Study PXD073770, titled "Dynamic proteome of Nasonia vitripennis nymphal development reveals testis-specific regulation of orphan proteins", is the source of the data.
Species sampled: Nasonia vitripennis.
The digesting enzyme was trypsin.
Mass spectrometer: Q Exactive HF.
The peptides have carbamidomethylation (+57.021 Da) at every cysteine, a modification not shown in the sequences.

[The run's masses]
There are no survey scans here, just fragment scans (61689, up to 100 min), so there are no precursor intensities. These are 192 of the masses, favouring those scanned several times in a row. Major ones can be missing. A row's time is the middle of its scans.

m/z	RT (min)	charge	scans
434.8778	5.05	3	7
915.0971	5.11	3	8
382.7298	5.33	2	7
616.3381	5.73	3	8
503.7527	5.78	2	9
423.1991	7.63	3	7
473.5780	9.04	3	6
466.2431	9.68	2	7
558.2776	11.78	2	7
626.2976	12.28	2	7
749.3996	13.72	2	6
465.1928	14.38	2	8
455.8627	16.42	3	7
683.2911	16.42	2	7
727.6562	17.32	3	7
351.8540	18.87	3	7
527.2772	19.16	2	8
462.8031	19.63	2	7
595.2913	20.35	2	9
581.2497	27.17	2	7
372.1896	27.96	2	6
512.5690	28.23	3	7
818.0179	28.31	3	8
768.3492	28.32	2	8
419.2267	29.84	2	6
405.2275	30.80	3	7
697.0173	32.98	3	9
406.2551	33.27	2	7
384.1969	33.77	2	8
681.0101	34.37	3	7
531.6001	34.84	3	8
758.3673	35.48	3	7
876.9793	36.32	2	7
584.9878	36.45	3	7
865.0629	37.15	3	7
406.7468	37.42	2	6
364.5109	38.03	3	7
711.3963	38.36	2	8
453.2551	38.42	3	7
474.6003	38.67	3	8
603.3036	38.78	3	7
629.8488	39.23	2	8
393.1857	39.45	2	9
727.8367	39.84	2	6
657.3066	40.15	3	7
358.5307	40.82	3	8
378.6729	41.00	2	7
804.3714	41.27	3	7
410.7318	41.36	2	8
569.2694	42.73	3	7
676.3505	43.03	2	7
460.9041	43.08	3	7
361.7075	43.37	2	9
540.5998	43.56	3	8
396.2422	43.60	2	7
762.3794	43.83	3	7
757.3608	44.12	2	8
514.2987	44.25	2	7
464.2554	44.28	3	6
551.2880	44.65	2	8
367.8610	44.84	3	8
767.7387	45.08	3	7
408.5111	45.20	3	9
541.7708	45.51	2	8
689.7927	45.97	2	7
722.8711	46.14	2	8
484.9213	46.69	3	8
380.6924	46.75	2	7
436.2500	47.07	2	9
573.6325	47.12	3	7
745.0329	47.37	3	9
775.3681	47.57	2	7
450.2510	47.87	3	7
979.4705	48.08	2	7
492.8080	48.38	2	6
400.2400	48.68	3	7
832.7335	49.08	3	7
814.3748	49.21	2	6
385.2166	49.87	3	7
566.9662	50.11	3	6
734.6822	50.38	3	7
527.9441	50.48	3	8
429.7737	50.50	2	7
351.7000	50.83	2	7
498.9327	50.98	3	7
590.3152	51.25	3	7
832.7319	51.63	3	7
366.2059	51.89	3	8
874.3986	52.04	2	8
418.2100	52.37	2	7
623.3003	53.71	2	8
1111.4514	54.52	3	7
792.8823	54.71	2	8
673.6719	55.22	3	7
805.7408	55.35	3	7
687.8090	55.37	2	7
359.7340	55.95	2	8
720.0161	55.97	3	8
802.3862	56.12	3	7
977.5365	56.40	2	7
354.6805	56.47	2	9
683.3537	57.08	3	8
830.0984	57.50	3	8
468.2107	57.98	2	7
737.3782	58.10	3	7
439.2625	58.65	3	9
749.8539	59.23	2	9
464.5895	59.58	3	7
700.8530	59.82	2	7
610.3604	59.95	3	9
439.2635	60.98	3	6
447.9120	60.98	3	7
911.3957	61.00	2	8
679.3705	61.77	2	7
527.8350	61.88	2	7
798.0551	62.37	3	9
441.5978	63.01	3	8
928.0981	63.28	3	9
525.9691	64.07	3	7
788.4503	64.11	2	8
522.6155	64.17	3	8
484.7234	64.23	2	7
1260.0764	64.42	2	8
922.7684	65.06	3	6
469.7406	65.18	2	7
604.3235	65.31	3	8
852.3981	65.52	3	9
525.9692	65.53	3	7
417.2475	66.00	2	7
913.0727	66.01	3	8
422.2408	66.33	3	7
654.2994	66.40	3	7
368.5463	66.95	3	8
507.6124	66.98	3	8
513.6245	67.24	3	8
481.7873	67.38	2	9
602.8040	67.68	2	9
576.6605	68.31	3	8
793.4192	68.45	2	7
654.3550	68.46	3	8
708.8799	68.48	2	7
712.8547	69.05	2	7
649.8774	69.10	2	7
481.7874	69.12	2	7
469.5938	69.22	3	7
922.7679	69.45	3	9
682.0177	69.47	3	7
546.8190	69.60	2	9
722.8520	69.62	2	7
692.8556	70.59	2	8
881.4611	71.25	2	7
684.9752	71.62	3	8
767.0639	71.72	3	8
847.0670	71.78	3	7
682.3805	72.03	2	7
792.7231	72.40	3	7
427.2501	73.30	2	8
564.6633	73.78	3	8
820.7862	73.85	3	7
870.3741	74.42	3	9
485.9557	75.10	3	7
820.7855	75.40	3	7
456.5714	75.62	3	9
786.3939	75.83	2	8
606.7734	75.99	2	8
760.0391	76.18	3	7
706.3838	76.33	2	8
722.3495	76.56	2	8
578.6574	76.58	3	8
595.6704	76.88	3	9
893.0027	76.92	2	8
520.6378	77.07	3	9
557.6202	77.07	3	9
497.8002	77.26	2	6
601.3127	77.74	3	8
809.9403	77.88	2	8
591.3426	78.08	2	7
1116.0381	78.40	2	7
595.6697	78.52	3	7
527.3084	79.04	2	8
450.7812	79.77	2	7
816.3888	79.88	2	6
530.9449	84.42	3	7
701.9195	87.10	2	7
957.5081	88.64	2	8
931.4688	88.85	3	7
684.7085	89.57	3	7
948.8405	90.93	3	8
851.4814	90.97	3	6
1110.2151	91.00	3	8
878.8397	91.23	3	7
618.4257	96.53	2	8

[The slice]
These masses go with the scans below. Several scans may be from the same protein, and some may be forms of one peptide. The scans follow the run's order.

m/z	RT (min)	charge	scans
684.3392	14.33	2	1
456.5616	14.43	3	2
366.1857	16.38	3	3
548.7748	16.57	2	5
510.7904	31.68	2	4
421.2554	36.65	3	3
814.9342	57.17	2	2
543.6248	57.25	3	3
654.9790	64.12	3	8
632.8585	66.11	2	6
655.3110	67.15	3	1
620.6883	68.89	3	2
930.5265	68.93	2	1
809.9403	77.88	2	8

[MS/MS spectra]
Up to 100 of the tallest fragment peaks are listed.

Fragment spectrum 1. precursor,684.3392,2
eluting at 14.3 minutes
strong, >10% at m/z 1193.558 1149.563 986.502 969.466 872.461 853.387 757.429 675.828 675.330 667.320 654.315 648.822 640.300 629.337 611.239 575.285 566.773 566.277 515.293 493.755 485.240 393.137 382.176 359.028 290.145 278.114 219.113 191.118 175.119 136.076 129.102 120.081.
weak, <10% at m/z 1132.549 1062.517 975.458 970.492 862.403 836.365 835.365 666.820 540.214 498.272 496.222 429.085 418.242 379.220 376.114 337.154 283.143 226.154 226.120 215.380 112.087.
Match: AFYNDKNPKDR
Confidence in the match: 99%
Other candidates: none found
Protein: Apolipophorins (100120378, A0A7M7G5E8)
Annotation: 112.087: immonium R-NH3; 120.081: immonium F; 136.076: immonium Y; 175.119: y1; 191.118: a2; 219.113: b2; 226.154: internal PK; 278.114: internal YN; 290.145: y2; 379.220: y6²⁺; 382.176: b3; 393.137: internal YND; 418.242: y3; 485.240: y8-NH3²⁺; 493.755: y8²⁺; 496.222: b4; 498.272: y4-NH3; 515.293: y4; 566.277: y9-H2O²⁺; 566.773: y9-NH3²⁺; 575.285: y9²⁺; 611.239: b5; 629.337: y5; 640.300: y10-NH3²⁺; 648.822: y10²⁺; 675.330: precursor-H2O²⁺; 675.828: precursor-NH3²⁺; 757.429: y6; 835.365: b7-H2O; 836.365: b7-NH3; 853.387: b7; 872.461: y7; 969.466: y8-NH3; 986.502: y8; 1132.549: y9-NH3; 1149.563: y9; 1193.558: b10

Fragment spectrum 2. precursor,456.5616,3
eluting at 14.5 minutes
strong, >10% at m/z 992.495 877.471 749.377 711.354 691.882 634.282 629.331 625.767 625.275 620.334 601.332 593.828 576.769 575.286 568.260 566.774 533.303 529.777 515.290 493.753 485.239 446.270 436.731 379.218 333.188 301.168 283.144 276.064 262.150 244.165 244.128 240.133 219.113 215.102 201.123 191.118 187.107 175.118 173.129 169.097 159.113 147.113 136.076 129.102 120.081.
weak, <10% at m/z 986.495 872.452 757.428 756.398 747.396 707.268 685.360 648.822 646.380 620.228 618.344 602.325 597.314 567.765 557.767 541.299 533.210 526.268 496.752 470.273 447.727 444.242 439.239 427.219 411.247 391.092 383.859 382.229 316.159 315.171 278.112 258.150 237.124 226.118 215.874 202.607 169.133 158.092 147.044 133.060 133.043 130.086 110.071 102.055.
The same neutral mass as scan 1, at another charge and at about the same time. The peaks in common include scan 1's y5, y6, y6²⁺, y7, y8, y8²⁺, y9²⁺ and y10²⁺.
Match: AFYNDKNPKDR
Confidence in the match: 99%
Other candidates: none found
Protein: Apolipophorins (100120378, A0A7M7G5E8)
Annotation: 120.081: immonium F; 136.076: immonium Y; 158.092: y1-NH3; 175.118: y1; 191.118: a2; 219.113: b2; 258.150: y4²⁺; 315.171: y5²⁺; 379.218: y6²⁺; 383.859: y9³⁺; 436.731: y7²⁺; 485.239: y8-NH3²⁺; 493.753: y8²⁺; 515.290: y4; 566.774: y9-NH3²⁺; 575.286: y9²⁺; 629.331: y5; 648.822: y10²⁺; 757.428: y6; 872.452: y7; 986.495: y8
Apparently also in the isolation window: VDCDKESSIASR (3+), giving 215.102: b2; 262.150: y2; 333.188: y3; 446.270: y4; 533.303: y5; 620.334: y6; 749.377: y7; 877.471: y8; 992.495: y9

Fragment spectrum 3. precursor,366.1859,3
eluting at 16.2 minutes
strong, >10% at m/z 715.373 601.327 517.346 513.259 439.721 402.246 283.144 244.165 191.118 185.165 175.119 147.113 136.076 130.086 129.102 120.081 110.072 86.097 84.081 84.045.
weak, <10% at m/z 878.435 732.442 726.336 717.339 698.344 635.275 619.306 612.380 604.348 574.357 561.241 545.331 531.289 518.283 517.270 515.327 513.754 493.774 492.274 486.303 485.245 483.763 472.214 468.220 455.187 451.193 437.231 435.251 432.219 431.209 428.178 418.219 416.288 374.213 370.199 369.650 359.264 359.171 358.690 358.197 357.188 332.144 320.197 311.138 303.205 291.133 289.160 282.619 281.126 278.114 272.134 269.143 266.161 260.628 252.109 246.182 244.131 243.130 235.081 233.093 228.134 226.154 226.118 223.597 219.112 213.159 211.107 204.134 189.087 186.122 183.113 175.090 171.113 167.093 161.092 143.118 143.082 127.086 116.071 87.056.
Compared with scan 2, the neutral mass is about 271.13 Da lighter. Recurring here: that scan's b2. Shifted by that mass, divided by the ion's charge: scan 2's y4 to 244.165 (y2 here), y6 to 486.303 (y4 here), y7 to 601.327 (y5 here), y8 to 715.373 (y6 here), y9²⁺ to 439.721 (y7²⁺ here).
Match: AFYNDKNPK
Confidence in the match: 99%
Other candidates: none found
Protein: Apolipophorins (100120378, A0A7M7G5E8)
Annotation: 84.081: immonium K-NH3; 87.056: immonium N; 120.081: immonium F; 129.102: y1-H2O; 130.086: y1-NH3; 136.076: immonium Y; 147.113: y1; 191.118: a2; 219.112: b2; 226.154: y2-H2O; 244.165: y2; 278.114: internal YN; 283.144: internal FY-CO; 311.138: internal FY; 431.209: y7-NH3²⁺; 439.721: y7²⁺; 472.214: internal NDKN; 486.303: y4; 513.259: y8²⁺; 601.327: y5; 698.344: y6-NH3; 715.373: y6; 878.435: y7
Apparently also in the isolation window: KNNQPLLNR (3+), giving 175.119: y1; 289.160: y2; 357.188: b3; 402.246: y3; 485.245: b4; 515.327: y4; 612.380: y5

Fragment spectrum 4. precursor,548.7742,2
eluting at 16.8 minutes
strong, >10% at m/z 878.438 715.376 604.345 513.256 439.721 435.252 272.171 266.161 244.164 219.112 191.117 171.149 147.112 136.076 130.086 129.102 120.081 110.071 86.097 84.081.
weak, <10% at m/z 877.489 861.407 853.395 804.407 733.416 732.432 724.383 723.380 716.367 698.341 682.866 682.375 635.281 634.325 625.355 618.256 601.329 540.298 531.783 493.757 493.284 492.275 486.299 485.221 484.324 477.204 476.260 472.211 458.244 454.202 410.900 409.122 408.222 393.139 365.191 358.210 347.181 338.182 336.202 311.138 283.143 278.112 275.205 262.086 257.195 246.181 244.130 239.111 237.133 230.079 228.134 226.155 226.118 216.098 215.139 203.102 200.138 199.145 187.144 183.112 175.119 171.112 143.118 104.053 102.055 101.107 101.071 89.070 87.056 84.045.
Same neutral mass as scan 3, in a different charge state. The peaks in common include that scan's y1, y2, y4, y5, y6, y7, y7²⁺ and y8²⁺.
Match: AFYNDKNPK
Confidence in the match: 99%
Other candidates: none found
Protein: Apolipophorins (100120378, A0A7M7G5E8)
Annotation: 84.081: immonium K-NH3; 87.056: immonium N; 101.107: immonium K; 120.081: immonium F; 129.102: y1-H2O; 130.086: y1-NH3; 136.076: immonium Y; 147.112: y1; 191.117: a2; 219.112: b2; 226.155: y2-H2O; 244.130: internal DK; 244.164: y2; 278.112: internal YN; 283.143: internal FY-CO; 311.138: internal FY; 358.210: y3; 393.139: internal YND; 439.721: y7²⁺; 472.211: internal NDKN; 486.299: y4; 513.256: y8²⁺; 601.329: y5; 698.341: y6-NH3; 715.376: y6; 861.407: y7-NH3; 878.438: y7

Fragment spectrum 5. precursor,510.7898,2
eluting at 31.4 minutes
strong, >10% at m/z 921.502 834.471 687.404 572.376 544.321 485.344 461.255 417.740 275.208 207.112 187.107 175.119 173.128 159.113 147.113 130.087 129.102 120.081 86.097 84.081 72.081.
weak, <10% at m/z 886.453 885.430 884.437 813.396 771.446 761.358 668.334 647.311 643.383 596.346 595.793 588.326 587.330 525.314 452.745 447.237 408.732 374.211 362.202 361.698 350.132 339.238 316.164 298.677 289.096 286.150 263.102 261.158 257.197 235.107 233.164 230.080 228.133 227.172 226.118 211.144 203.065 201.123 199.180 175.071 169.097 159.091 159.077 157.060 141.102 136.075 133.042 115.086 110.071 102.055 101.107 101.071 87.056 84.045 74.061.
Match: VSFDSPIKK
Confidence in the match: 99%
Other candidates: none found
Protein: Apolipophorins (100120378, A0A7M7G5E8)
Annotation: 72.081: immonium V; 84.081: immonium K-NH3; 86.097: immonium L/I; 101.107: immonium K; 120.081: immonium F; 129.102: y1-H2O; 130.087: y1-NH3; 147.113: y1; 159.113: a2; 169.097: b2-H2O; 175.071: internal DS-CO; 187.107: b2; 203.065: internal DS; 207.112: internal SF-CO; 211.144: internal PI; 235.107: internal SF; 257.197: y2-H2O; 263.102: internal FD; 275.208: y2; 316.164: b3-H2O; 339.238: internal PIK; 350.132: internal SFD; 408.732: y7-H2O²⁺; 417.740: y7²⁺; 452.745: y8-NH3²⁺; 461.255: y8²⁺; 485.344: y4; 572.376: y5; 687.404: y6; 834.471: y7; 921.502: y8

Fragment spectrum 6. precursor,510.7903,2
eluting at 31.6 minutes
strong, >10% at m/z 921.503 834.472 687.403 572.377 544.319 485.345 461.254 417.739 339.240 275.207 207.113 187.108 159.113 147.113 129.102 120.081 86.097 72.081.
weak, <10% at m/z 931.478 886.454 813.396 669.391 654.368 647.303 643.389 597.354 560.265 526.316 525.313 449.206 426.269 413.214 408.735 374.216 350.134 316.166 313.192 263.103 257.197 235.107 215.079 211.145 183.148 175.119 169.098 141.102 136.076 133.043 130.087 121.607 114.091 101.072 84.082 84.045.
The same precursor as scan 5 and at about the same time. The peaks in common include scan 5's y2, y4, y5, y6, y7, y7²⁺, y8 and y8²⁺.
Match: VSFDSPIKK
Confidence in the match: 99%
Other candidates: none found
Protein: Apolipophorins (100120378, A0A7M7G5E8)
Annotation: 72.081: immonium V; 84.082: immonium K-NH3; 86.097: immonium L/I; 120.081: immonium F; 129.102: y1-H2O; 130.087: y1-NH3; 147.113: y1; 159.113: a2; 169.098: b2-H2O; 183.148: internal PI-CO; 187.108: b2; 207.113: internal SF-CO; 211.145: internal PI; 235.107: internal SF; 257.197: y2-H2O; 263.103: internal FD; 275.207: y2; 316.166: b3-H2O; 339.240: internal PIK; 350.134: internal SFD; 408.735: y7-H2O²⁺; 417.739: y7²⁺; 426.269: internal SPIK; 449.206: b4; 461.254: y8²⁺; 485.345: y4; 572.377: y5; 669.391: y6-H2O; 687.403: y6; 834.472: y7; 921.503: y8

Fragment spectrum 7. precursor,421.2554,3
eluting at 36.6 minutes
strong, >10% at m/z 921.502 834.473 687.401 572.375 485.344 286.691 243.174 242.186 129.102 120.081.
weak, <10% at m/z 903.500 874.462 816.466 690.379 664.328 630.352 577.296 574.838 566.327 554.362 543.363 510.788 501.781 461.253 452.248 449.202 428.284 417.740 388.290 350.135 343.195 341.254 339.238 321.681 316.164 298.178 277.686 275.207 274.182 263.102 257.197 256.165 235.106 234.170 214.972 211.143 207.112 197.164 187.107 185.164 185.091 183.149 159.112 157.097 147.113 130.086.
Against scan 6, this peptide measures about 241.18 Da heavier. Recurring here: scan 6's y2, y4, y5, y6, y7, y7²⁺, y8 and y8²⁺. Moved by the same mass: scan 6's b2 to 428.284 (b4 here), b4 to 690.379 (b6 here).
Match: LKVSFDSPIKK
Confidence in the match: 99%
Other candidates: none found
Protein: Apolipophorins (100120378, A0A7M7G5E8)
Annotation: 120.081: immonium F; 129.102: y1-H2O; 130.086: y1-NH3; 147.113: y1; 157.097: internal SP-CO; 159.112: internal VS-CO; 183.149: internal PI-CO; 185.091: internal SP; 187.107: internal VS; 207.112: internal SF-CO; 211.143: internal PI; 235.106: internal SF; 242.186: b2; 243.174: y4²⁺; 257.197: y2-H2O; 263.102: internal FD; 275.207: y2; 277.686: y5-H2O²⁺; 286.691: y5²⁺; 298.178: internal SPI; 339.238: internal PIK; 341.254: b3; 350.135: internal SFD; 388.290: y3; 417.740: y7²⁺; 428.284: b4; 449.202: internal VSFD; 452.248: y8-H2O²⁺; 461.253: y8²⁺; 485.344: y4; 501.781: y9-H2O²⁺; 510.788: y9²⁺; 554.362: y5-H2O; 566.327: y10-NH3²⁺; 572.375: y5; 574.838: y10²⁺; 687.401: y6; 690.379: b6; 816.466: y7-H2O; 834.473: y7; 874.462: b8; 903.500: y8-H2O; 921.502: y8

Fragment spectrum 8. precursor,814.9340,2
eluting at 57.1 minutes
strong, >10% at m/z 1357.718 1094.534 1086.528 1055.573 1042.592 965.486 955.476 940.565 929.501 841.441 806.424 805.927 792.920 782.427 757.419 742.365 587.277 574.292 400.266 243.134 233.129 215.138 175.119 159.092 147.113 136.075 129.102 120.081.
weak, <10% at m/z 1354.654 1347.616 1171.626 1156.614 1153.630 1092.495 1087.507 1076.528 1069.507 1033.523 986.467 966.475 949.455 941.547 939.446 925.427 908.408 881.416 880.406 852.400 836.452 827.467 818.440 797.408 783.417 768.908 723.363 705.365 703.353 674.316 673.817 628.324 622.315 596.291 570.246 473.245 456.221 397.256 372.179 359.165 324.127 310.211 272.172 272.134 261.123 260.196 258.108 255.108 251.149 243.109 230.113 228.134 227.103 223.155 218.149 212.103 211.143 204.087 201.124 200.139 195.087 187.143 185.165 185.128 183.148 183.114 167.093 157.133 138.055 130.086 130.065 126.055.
Match: DRSVEILLETPNSR
Confidence in the match: 99%
Other candidates: none found
Protein: Apolipophorins (100120378, A0A7M7G5E8)
Annotation: 175.119: y1; 255.108: b2-NH3; 272.134: b2; 359.165: b3; 456.221: y4-NH3; 473.245: y4; 570.246: b5-NH3; 574.292: y5; 587.277: b5; 757.419: y13²⁺; 805.927: precursor-H2O²⁺; 806.424: precursor-NH3²⁺; 929.501: y8; 1042.592: y9; 1055.573: b9; 1153.630: y10-H2O; 1156.614: b10; 1171.626: y10; 1357.718: y12

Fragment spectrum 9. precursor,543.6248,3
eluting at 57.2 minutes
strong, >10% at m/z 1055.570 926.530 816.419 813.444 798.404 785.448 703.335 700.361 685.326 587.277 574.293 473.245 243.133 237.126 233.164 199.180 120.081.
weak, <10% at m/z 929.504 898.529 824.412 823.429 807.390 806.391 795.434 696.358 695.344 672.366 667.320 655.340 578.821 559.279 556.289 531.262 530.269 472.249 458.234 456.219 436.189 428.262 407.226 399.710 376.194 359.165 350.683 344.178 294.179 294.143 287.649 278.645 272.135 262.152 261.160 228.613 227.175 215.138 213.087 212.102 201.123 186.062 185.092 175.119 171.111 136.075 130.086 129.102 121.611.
The same neutral mass as scan 8, in a different charge state and at about the same time. The peaks in common include scan 8's b2, b3, b5, b9, y1, y4, y5 and y8.
Match: DRSVEILLETPNSR
Confidence in the match: 99%
Other candidates: none found
Protein: Apolipophorins (100120378, A0A7M7G5E8)
Annotation: 175.119: y1; 199.180: internal IL-CO; 212.102: internal PN; 215.138: internal EI-CO; 227.175: internal IL; 228.613: y4-NH3²⁺; 237.126: y4²⁺; 243.133: internal EI; 262.152: y2; 272.135: b2; 278.645: y5-H2O²⁺; 287.649: y5²⁺; 294.143: b5²⁺; 344.178: internal LET; 350.683: b6²⁺; 359.165: b3; 376.194: y3; 399.710: y7-H2O²⁺; 407.226: b7²⁺; 456.219: y4-NH3; 458.234: b4; 472.249: internal RSVE; 473.245: y4; 559.279: a5; 574.293: y5; 587.277: b5; 672.366: a6; 685.326: y6-H2O; 700.361: b6; 703.335: y6; 785.448: a7; 795.434: b7-H2O; 798.404: y7-H2O; 813.444: b7; 816.419: y7; 898.529: a8; 926.530: b8; 929.504: y8; 1055.570: b9

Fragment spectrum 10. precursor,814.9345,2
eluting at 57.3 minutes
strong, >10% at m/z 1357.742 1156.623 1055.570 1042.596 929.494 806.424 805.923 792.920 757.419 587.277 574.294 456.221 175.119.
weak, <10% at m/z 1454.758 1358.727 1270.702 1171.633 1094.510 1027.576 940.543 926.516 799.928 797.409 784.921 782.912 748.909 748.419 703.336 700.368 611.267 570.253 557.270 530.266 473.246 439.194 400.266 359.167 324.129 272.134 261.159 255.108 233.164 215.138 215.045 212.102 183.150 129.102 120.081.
Same precursor as scan 8 and at about the same time. Recurring here: that scan's y1, y4, y5, y8, y9, y10, y12 and y13²⁺.
Match: DRSVEILLETPNSR
Confidence in the match: 99%
Other candidates: none found
Protein: Apolipophorins (100120378, A0A7M7G5E8)
Annotation: 175.119: y1; 212.102: internal PN; 255.108: b2-NH3; 272.134: b2; 359.167: b3; 456.221: y4-NH3; 473.246: y4; 557.270: y5-NH3; 570.253: b5-NH3; 574.294: y5; 587.277: b5; 700.368: b6; 703.336: y6; 748.419: y13-H2O²⁺; 748.909: y13-NH3²⁺; 757.419: y13²⁺; 805.923: precursor-H2O²⁺; 806.424: precursor-NH3²⁺; 926.516: b8; 929.494: y8; 1027.576: a9; 1042.596: y9; 1055.570: b9; 1156.623: b10; 1171.633: y10; 1270.702: y11; 1357.742: y12; 1454.758: b13

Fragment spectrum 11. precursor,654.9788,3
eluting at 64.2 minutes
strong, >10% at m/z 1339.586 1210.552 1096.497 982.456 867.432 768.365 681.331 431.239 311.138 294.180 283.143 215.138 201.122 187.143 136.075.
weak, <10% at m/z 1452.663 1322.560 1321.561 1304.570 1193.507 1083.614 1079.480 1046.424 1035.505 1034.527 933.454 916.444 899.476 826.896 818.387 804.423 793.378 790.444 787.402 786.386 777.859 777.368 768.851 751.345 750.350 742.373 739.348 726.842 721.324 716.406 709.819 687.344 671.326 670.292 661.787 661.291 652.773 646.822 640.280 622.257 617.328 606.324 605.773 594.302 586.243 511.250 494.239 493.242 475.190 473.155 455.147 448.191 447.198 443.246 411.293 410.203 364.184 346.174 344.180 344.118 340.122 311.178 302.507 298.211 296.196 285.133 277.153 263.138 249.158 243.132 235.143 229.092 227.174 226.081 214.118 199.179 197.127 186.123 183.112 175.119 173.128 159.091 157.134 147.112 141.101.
Match: FYVTIENNDVSSYHFK
Confidence in the match: 99%
Other candidates: none found
Protein: Apolipophorins (100120378, A0A7M7G5E8)
Annotation: 136.075: immonium Y; 147.112: y1; 173.128: internal VT-CO; 183.112: internal VT-H2O; 187.143: internal TI-CO; 197.127: internal TI-H2O; 201.122: internal VT; 215.138: internal TI; 229.092: internal NN; 235.143: internal YV-CO; 243.132: internal IE; 263.138: internal YV; 277.153: y2-NH3; 283.143: a2; 285.133: internal HF; 294.180: y2; 311.138: b2; 344.118: internal NND; 344.180: internal TIE; 346.174: internal YVT-H2O; 364.184: internal YVT; 410.203: b3; 431.239: y3; 443.246: internal VTIE; 475.190: internal SSYH; 493.242: b4-H2O; 511.250: b4; 594.302: y4; 605.773: y10²⁺; 606.324: b5-H2O; 661.291: y11-H2O²⁺; 661.787: y11-NH3²⁺; 670.292: y11²⁺; 681.331: y5; 726.842: y12²⁺; 750.350: y6-H2O; 751.345: y6-NH3; 768.365: y6; 768.851: y13-NH3²⁺; 777.368: y13²⁺; 818.387: y14-NH3²⁺; 826.896: y14²⁺; 867.432: b7; 982.456: y8; 1079.480: b9-NH3; 1096.497: b9; 1193.507: y10-NH3; 1210.552: y10; 1321.561: y11-H2O; 1322.560: y11-NH3; 1339.586: y11; 1452.663: y12

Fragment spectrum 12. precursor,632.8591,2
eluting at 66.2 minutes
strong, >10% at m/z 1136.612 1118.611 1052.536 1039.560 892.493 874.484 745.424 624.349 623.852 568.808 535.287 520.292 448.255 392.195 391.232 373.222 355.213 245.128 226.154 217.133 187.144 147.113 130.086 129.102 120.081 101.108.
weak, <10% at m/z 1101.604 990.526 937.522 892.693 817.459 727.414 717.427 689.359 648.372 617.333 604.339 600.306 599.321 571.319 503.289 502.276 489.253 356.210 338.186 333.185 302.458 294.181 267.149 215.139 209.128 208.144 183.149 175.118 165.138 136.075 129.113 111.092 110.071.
Match: KPFFPLSGPFK
Confidence in the match: 99%
Other candidates: none found
Protein: Apolipophorins (100120378, A0A7M7G5E8)
Annotation: 101.108: a1; 120.081: immonium F; 129.102: y1-H2O; 130.086: y1-NH3; 147.113: y1; 208.144: b2-H2O; 209.128: b2-NH3; 217.133: internal PF-CO; 226.154: b2; 245.128: internal PF; 294.181: y2; 355.213: b3-H2O; 373.222: b3; 391.232: y3; 392.195: internal PFF; 448.255: y4; 502.276: b4-H2O; 520.292: b4; 535.287: y5; 568.808: y10²⁺; 599.321: internal PLSGPF; 623.852: precursor-H2O²⁺; 624.349: precursor-NH3²⁺; 648.372: y6; 727.414: y7-H2O; 745.424: y7; 817.459: b7; 874.484: b8; 892.493: y8; 1039.560: y9; 1118.611: b10; 1136.612: y10

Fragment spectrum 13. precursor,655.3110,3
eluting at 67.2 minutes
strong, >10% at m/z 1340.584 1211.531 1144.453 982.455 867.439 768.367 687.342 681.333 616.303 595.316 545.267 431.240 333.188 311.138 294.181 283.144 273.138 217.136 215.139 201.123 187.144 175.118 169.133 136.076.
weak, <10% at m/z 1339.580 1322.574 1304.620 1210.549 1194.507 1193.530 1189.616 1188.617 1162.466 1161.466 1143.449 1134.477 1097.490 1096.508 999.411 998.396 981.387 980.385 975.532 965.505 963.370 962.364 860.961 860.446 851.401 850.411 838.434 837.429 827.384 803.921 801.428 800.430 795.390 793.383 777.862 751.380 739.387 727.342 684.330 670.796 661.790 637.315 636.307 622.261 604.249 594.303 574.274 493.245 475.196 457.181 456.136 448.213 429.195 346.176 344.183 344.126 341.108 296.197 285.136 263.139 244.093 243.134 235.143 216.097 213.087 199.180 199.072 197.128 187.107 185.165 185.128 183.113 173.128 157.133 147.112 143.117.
Against scan 11, this peptide measures about 1.00 Da heavier. Recurring here: scan 11's b2, b7, y1, y2, y3, y4, y5 and y6. Moved by the same mass, divided by the ion's charge: scan 11's b9 to 1097.490, y10 to 1211.531, y11 to 1340.584, y11²⁺ to 670.796, y12²⁺ to 727.342.
Match: FYVTIENN(deam)DVSSYHFK
Confidence in the match: 60%
Other candidates: FYVTIEN(deam)NDVSSYHFK - 40%
Protein: Apolipophorins (100120378, A0A7M7G5E8)
Annotation, taking the likeliest candidate: 136.076: immonium Y; 147.112: y1; 173.128: internal VT-CO; 183.113: internal VT-H2O; 187.107: internal VS; 187.144: internal TI-CO; 197.128: internal TI-H2O; 201.123: internal VT; 215.139: internal TI; 216.097: internal EN-CO; 235.143: internal YV-CO; 243.134: internal IE; 244.093: internal EN; 263.139: internal YV; 283.144: a2; 285.136: internal HF; 294.181: y2; 311.138: b2; 344.183: internal TIE; 431.240: y3; 475.196: internal SSYH; 493.245: b4-H2O; 594.303: y4; 661.790: y11-H2O²⁺; 670.796: y11²⁺; 681.333: y5; 727.342: y12²⁺; 768.367: y6; 777.862: y13²⁺; 827.384: y14²⁺; 850.411: b7-NH3; 867.439: b7; 982.455: b8; 1097.490: b9; 1193.530: y10-H2O; 1194.507: y10-NH3; 1211.531: y10; 1322.574: y11-H2O; 1340.584: y11

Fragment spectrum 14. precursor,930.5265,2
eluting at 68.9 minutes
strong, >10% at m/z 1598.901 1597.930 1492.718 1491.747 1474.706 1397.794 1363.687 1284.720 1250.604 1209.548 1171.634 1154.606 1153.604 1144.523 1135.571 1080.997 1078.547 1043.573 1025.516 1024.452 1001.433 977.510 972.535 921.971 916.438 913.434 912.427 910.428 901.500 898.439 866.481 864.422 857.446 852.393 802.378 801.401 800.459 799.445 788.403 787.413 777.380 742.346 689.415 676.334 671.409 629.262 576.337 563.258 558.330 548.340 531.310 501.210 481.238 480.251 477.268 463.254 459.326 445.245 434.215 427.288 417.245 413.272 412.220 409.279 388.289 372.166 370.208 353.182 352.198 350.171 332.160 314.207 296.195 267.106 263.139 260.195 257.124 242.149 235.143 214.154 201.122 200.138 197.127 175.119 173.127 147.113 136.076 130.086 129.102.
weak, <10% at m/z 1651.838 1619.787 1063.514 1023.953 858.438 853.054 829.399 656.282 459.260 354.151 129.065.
Match: YVSLLLQAATEPDAKLK
Confidence in the match: 99%
Other candidates: none found
Protein: Apolipophorins (100120378, A0A7M7G5E8)
Annotation: 129.102: y1-H2O; 130.086: y1-NH3; 136.076: immonium Y; 147.113: y1; 173.127: internal SL-CO; 200.138: internal AK; 201.122: internal SL; 214.154: internal LQ-CO; 235.143: a2; 242.149: internal LQ; 260.195: y2; 263.139: b2; 296.195: internal SLL-H2O; 314.207: internal SLL; 332.160: b3-H2O; 350.171: b3; 388.289: y3; 412.220: internal PDAK; 413.272: internal VSLL; 427.288: internal SLLL; 445.245: b4-H2O; 459.326: y4; 463.254: b4; 548.340: a5; 558.330: b5-H2O; 576.337: b5; 671.409: y6; 689.415: b6; 800.459: y7; 901.500: y8; 972.535: y9; 1043.573: y10; 1153.604: y11-H2O; 1154.606: y11-NH3; 1171.634: y11; 1284.720: y12; 1397.794: y13; 1597.930: y15

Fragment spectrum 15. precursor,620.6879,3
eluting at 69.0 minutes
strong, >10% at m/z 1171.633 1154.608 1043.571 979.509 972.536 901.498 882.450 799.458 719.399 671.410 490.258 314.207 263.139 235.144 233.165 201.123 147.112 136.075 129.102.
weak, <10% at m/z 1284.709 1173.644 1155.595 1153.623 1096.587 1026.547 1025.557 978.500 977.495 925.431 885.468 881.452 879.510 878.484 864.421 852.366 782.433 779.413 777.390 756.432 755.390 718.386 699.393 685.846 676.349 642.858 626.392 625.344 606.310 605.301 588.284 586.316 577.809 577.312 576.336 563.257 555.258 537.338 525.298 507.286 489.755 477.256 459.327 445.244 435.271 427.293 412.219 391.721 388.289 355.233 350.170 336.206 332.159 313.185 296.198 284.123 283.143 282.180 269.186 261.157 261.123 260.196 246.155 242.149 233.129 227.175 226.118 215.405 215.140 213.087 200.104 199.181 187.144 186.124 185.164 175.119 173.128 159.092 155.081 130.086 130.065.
The same neutral mass as scan 14, at another charge and at about the same time. The peaks in common include scan 14's y3, y4, y6, y8, y9, y10, y11 and y12.
Match: YVSLLLQAATEPDAKLK
Confidence in the match: 99%
Other candidates: none found
Protein: Apolipophorins (100120378, A0A7M7G5E8)
Annotation: 129.102: y1-H2O; 130.086: y1-NH3; 136.075: immonium Y; 147.112: y1; 173.128: internal SL-CO; 199.181: internal LL-CO; 200.104: internal QA; 201.123: internal SL; 213.087: internal PD; 227.175: internal LL; 235.144: a2; 242.149: internal LQ; 260.196: y2; 263.139: b2; 284.123: internal PDA; 296.198: internal SLL-H2O; 313.185: internal LQA; 314.207: internal SLL; 332.159: b3-H2O; 336.206: y6²⁺; 350.170: b3; 355.233: internal LLQ; 388.289: y3; 391.721: y7-H2O²⁺; 412.219: internal PDAK; 427.293: internal SLLL; 445.244: b4-H2O; 459.327: y4; 525.298: internal PDAKL; 576.336: b5; 577.312: y11-H2O²⁺; 577.809: y11-NH3²⁺; 586.316: y11²⁺; 642.858: y12²⁺; 671.410: y6; 699.393: y13²⁺; 782.433: y7-H2O; 799.458: y15²⁺; 901.498: y8; 972.536: y9; 1025.557: y10-H2O; 1026.547: y10-NH3; 1043.571: y10; 1153.623: y11-H2O; 1154.608: y11-NH3; 1171.633: y11; 1284.709: y12
Apparently also in the isolation window: FLPYLQCGIK (2+), giving 261.157: b2; 605.301: y5; 718.386: y6; 881.452: y7; 978.500: y8

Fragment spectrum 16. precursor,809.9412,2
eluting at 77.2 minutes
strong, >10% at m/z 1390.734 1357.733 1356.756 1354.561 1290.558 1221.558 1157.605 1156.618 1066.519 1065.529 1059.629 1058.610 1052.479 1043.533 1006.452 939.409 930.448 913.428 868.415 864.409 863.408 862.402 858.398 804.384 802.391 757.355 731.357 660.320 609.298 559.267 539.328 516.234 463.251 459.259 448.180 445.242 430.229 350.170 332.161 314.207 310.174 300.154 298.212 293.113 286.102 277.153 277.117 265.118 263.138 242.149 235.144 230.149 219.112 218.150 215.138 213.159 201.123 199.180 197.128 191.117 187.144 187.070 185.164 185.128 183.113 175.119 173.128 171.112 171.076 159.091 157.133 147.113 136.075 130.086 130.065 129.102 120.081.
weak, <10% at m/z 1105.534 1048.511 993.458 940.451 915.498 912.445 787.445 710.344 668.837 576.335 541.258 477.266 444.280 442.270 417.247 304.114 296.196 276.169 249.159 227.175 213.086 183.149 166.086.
Compared with scan 14, the neutral mass is about 241.17 Da lighter. Recurring here: that scan's b2, b3, b4, b5 and y1. Shifted by that mass: scan 14's y4 to 218.150 (y2 here), y6 to 430.229 (y4 here), y8 to 660.320 (y6 here), y9 to 731.357 (y7 here), y10 to 802.391 (y8 here).
Match: YVSLLLQAATEPDAK
Confidence in the match: 99%
Other candidates: none found
Protein: Apolipophorins (100120378, A0A7M7G5E8)
Annotation: 129.102: y1-H2O; 130.086: y1-NH3; 136.075: immonium Y; 147.113: y1; 187.070: internal DA; 199.180: internal LL-CO; 201.123: y2-NH3; 213.086: internal PD; 218.150: y2; 227.175: internal LL; 235.144: a2; 242.149: internal LQ; 263.138: b2; 296.196: internal SLL-H2O; 314.207: internal SLL; 332.161: b3-H2O; 350.170: b3; 430.229: y4; 445.242: b4-H2O; 463.251: b4; 541.258: y5-H2O; 559.267: y5; 576.335: b5; 660.320: y6; 731.357: y7; 802.391: y8; 912.445: y9-H2O; 913.428: y9-NH3; 930.448: y9; 1043.533: y10; 1156.618: y11
Apparently also in the isolation window: LGETDYASATKWEF (2+), giving 166.086: y1; 171.112: b2; 300.154: b3; 609.298: y4; 710.344: y5; 868.415: y7

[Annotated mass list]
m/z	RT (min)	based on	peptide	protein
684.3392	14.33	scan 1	AFYNDKNPKDR	Apolipophorins (A0A7M7G5E8)
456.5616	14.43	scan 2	AFYNDKNPKDR	Apolipophorins (A0A7M7G5E8)
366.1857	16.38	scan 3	AFYNDKNPK	Apolipophorins (A0A7M7G5E8)
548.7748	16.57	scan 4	AFYNDKNPK	Apolipophorins (A0A7M7G5E8)
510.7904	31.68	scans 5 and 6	VSFDSPIKK	Apolipophorins (A0A7M7G5E8)
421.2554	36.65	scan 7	LKVSFDSPIKK	Apolipophorins (A0A7M7G5E8)
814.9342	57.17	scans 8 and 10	DRSVEILLETPNSR	Apolipophorins (A0A7M7G5E8)
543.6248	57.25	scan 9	DRSVEILLETPNSR	Apolipophorins (A0A7M7G5E8)
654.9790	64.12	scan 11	FYVTIENNDVSSYHFK	Apolipophorins (A0A7M7G5E8)
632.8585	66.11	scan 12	KPFFPLSGPFK	Apolipophorins (A0A7M7G5E8)
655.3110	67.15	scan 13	FYVTIENN(deam)DVSSYHFK (site uncertain)	Apolipophorins (A0A7M7G5E8)
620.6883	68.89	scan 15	YVSLLLQAATEPDAKLK	Apolipophorins (A0A7M7G5E8)
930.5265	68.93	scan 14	YVSLLLQAATEPDAKLK	Apolipophorins (A0A7M7G5E8)
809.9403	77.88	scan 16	YVSLLLQAATEPDAK	Apolipophorins (A0A7M7G5E8)

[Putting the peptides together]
- Scans 1, 2, 3, 4, 5, 6, 7, 8, 9, 10, 11, 12, 13, 14, 15 and 16: 9 peptides of Apolipophorins (100120378, A0A7M7G5E8). These scans cover residues 973-1022 and 1026-1051 of its 3385 residues.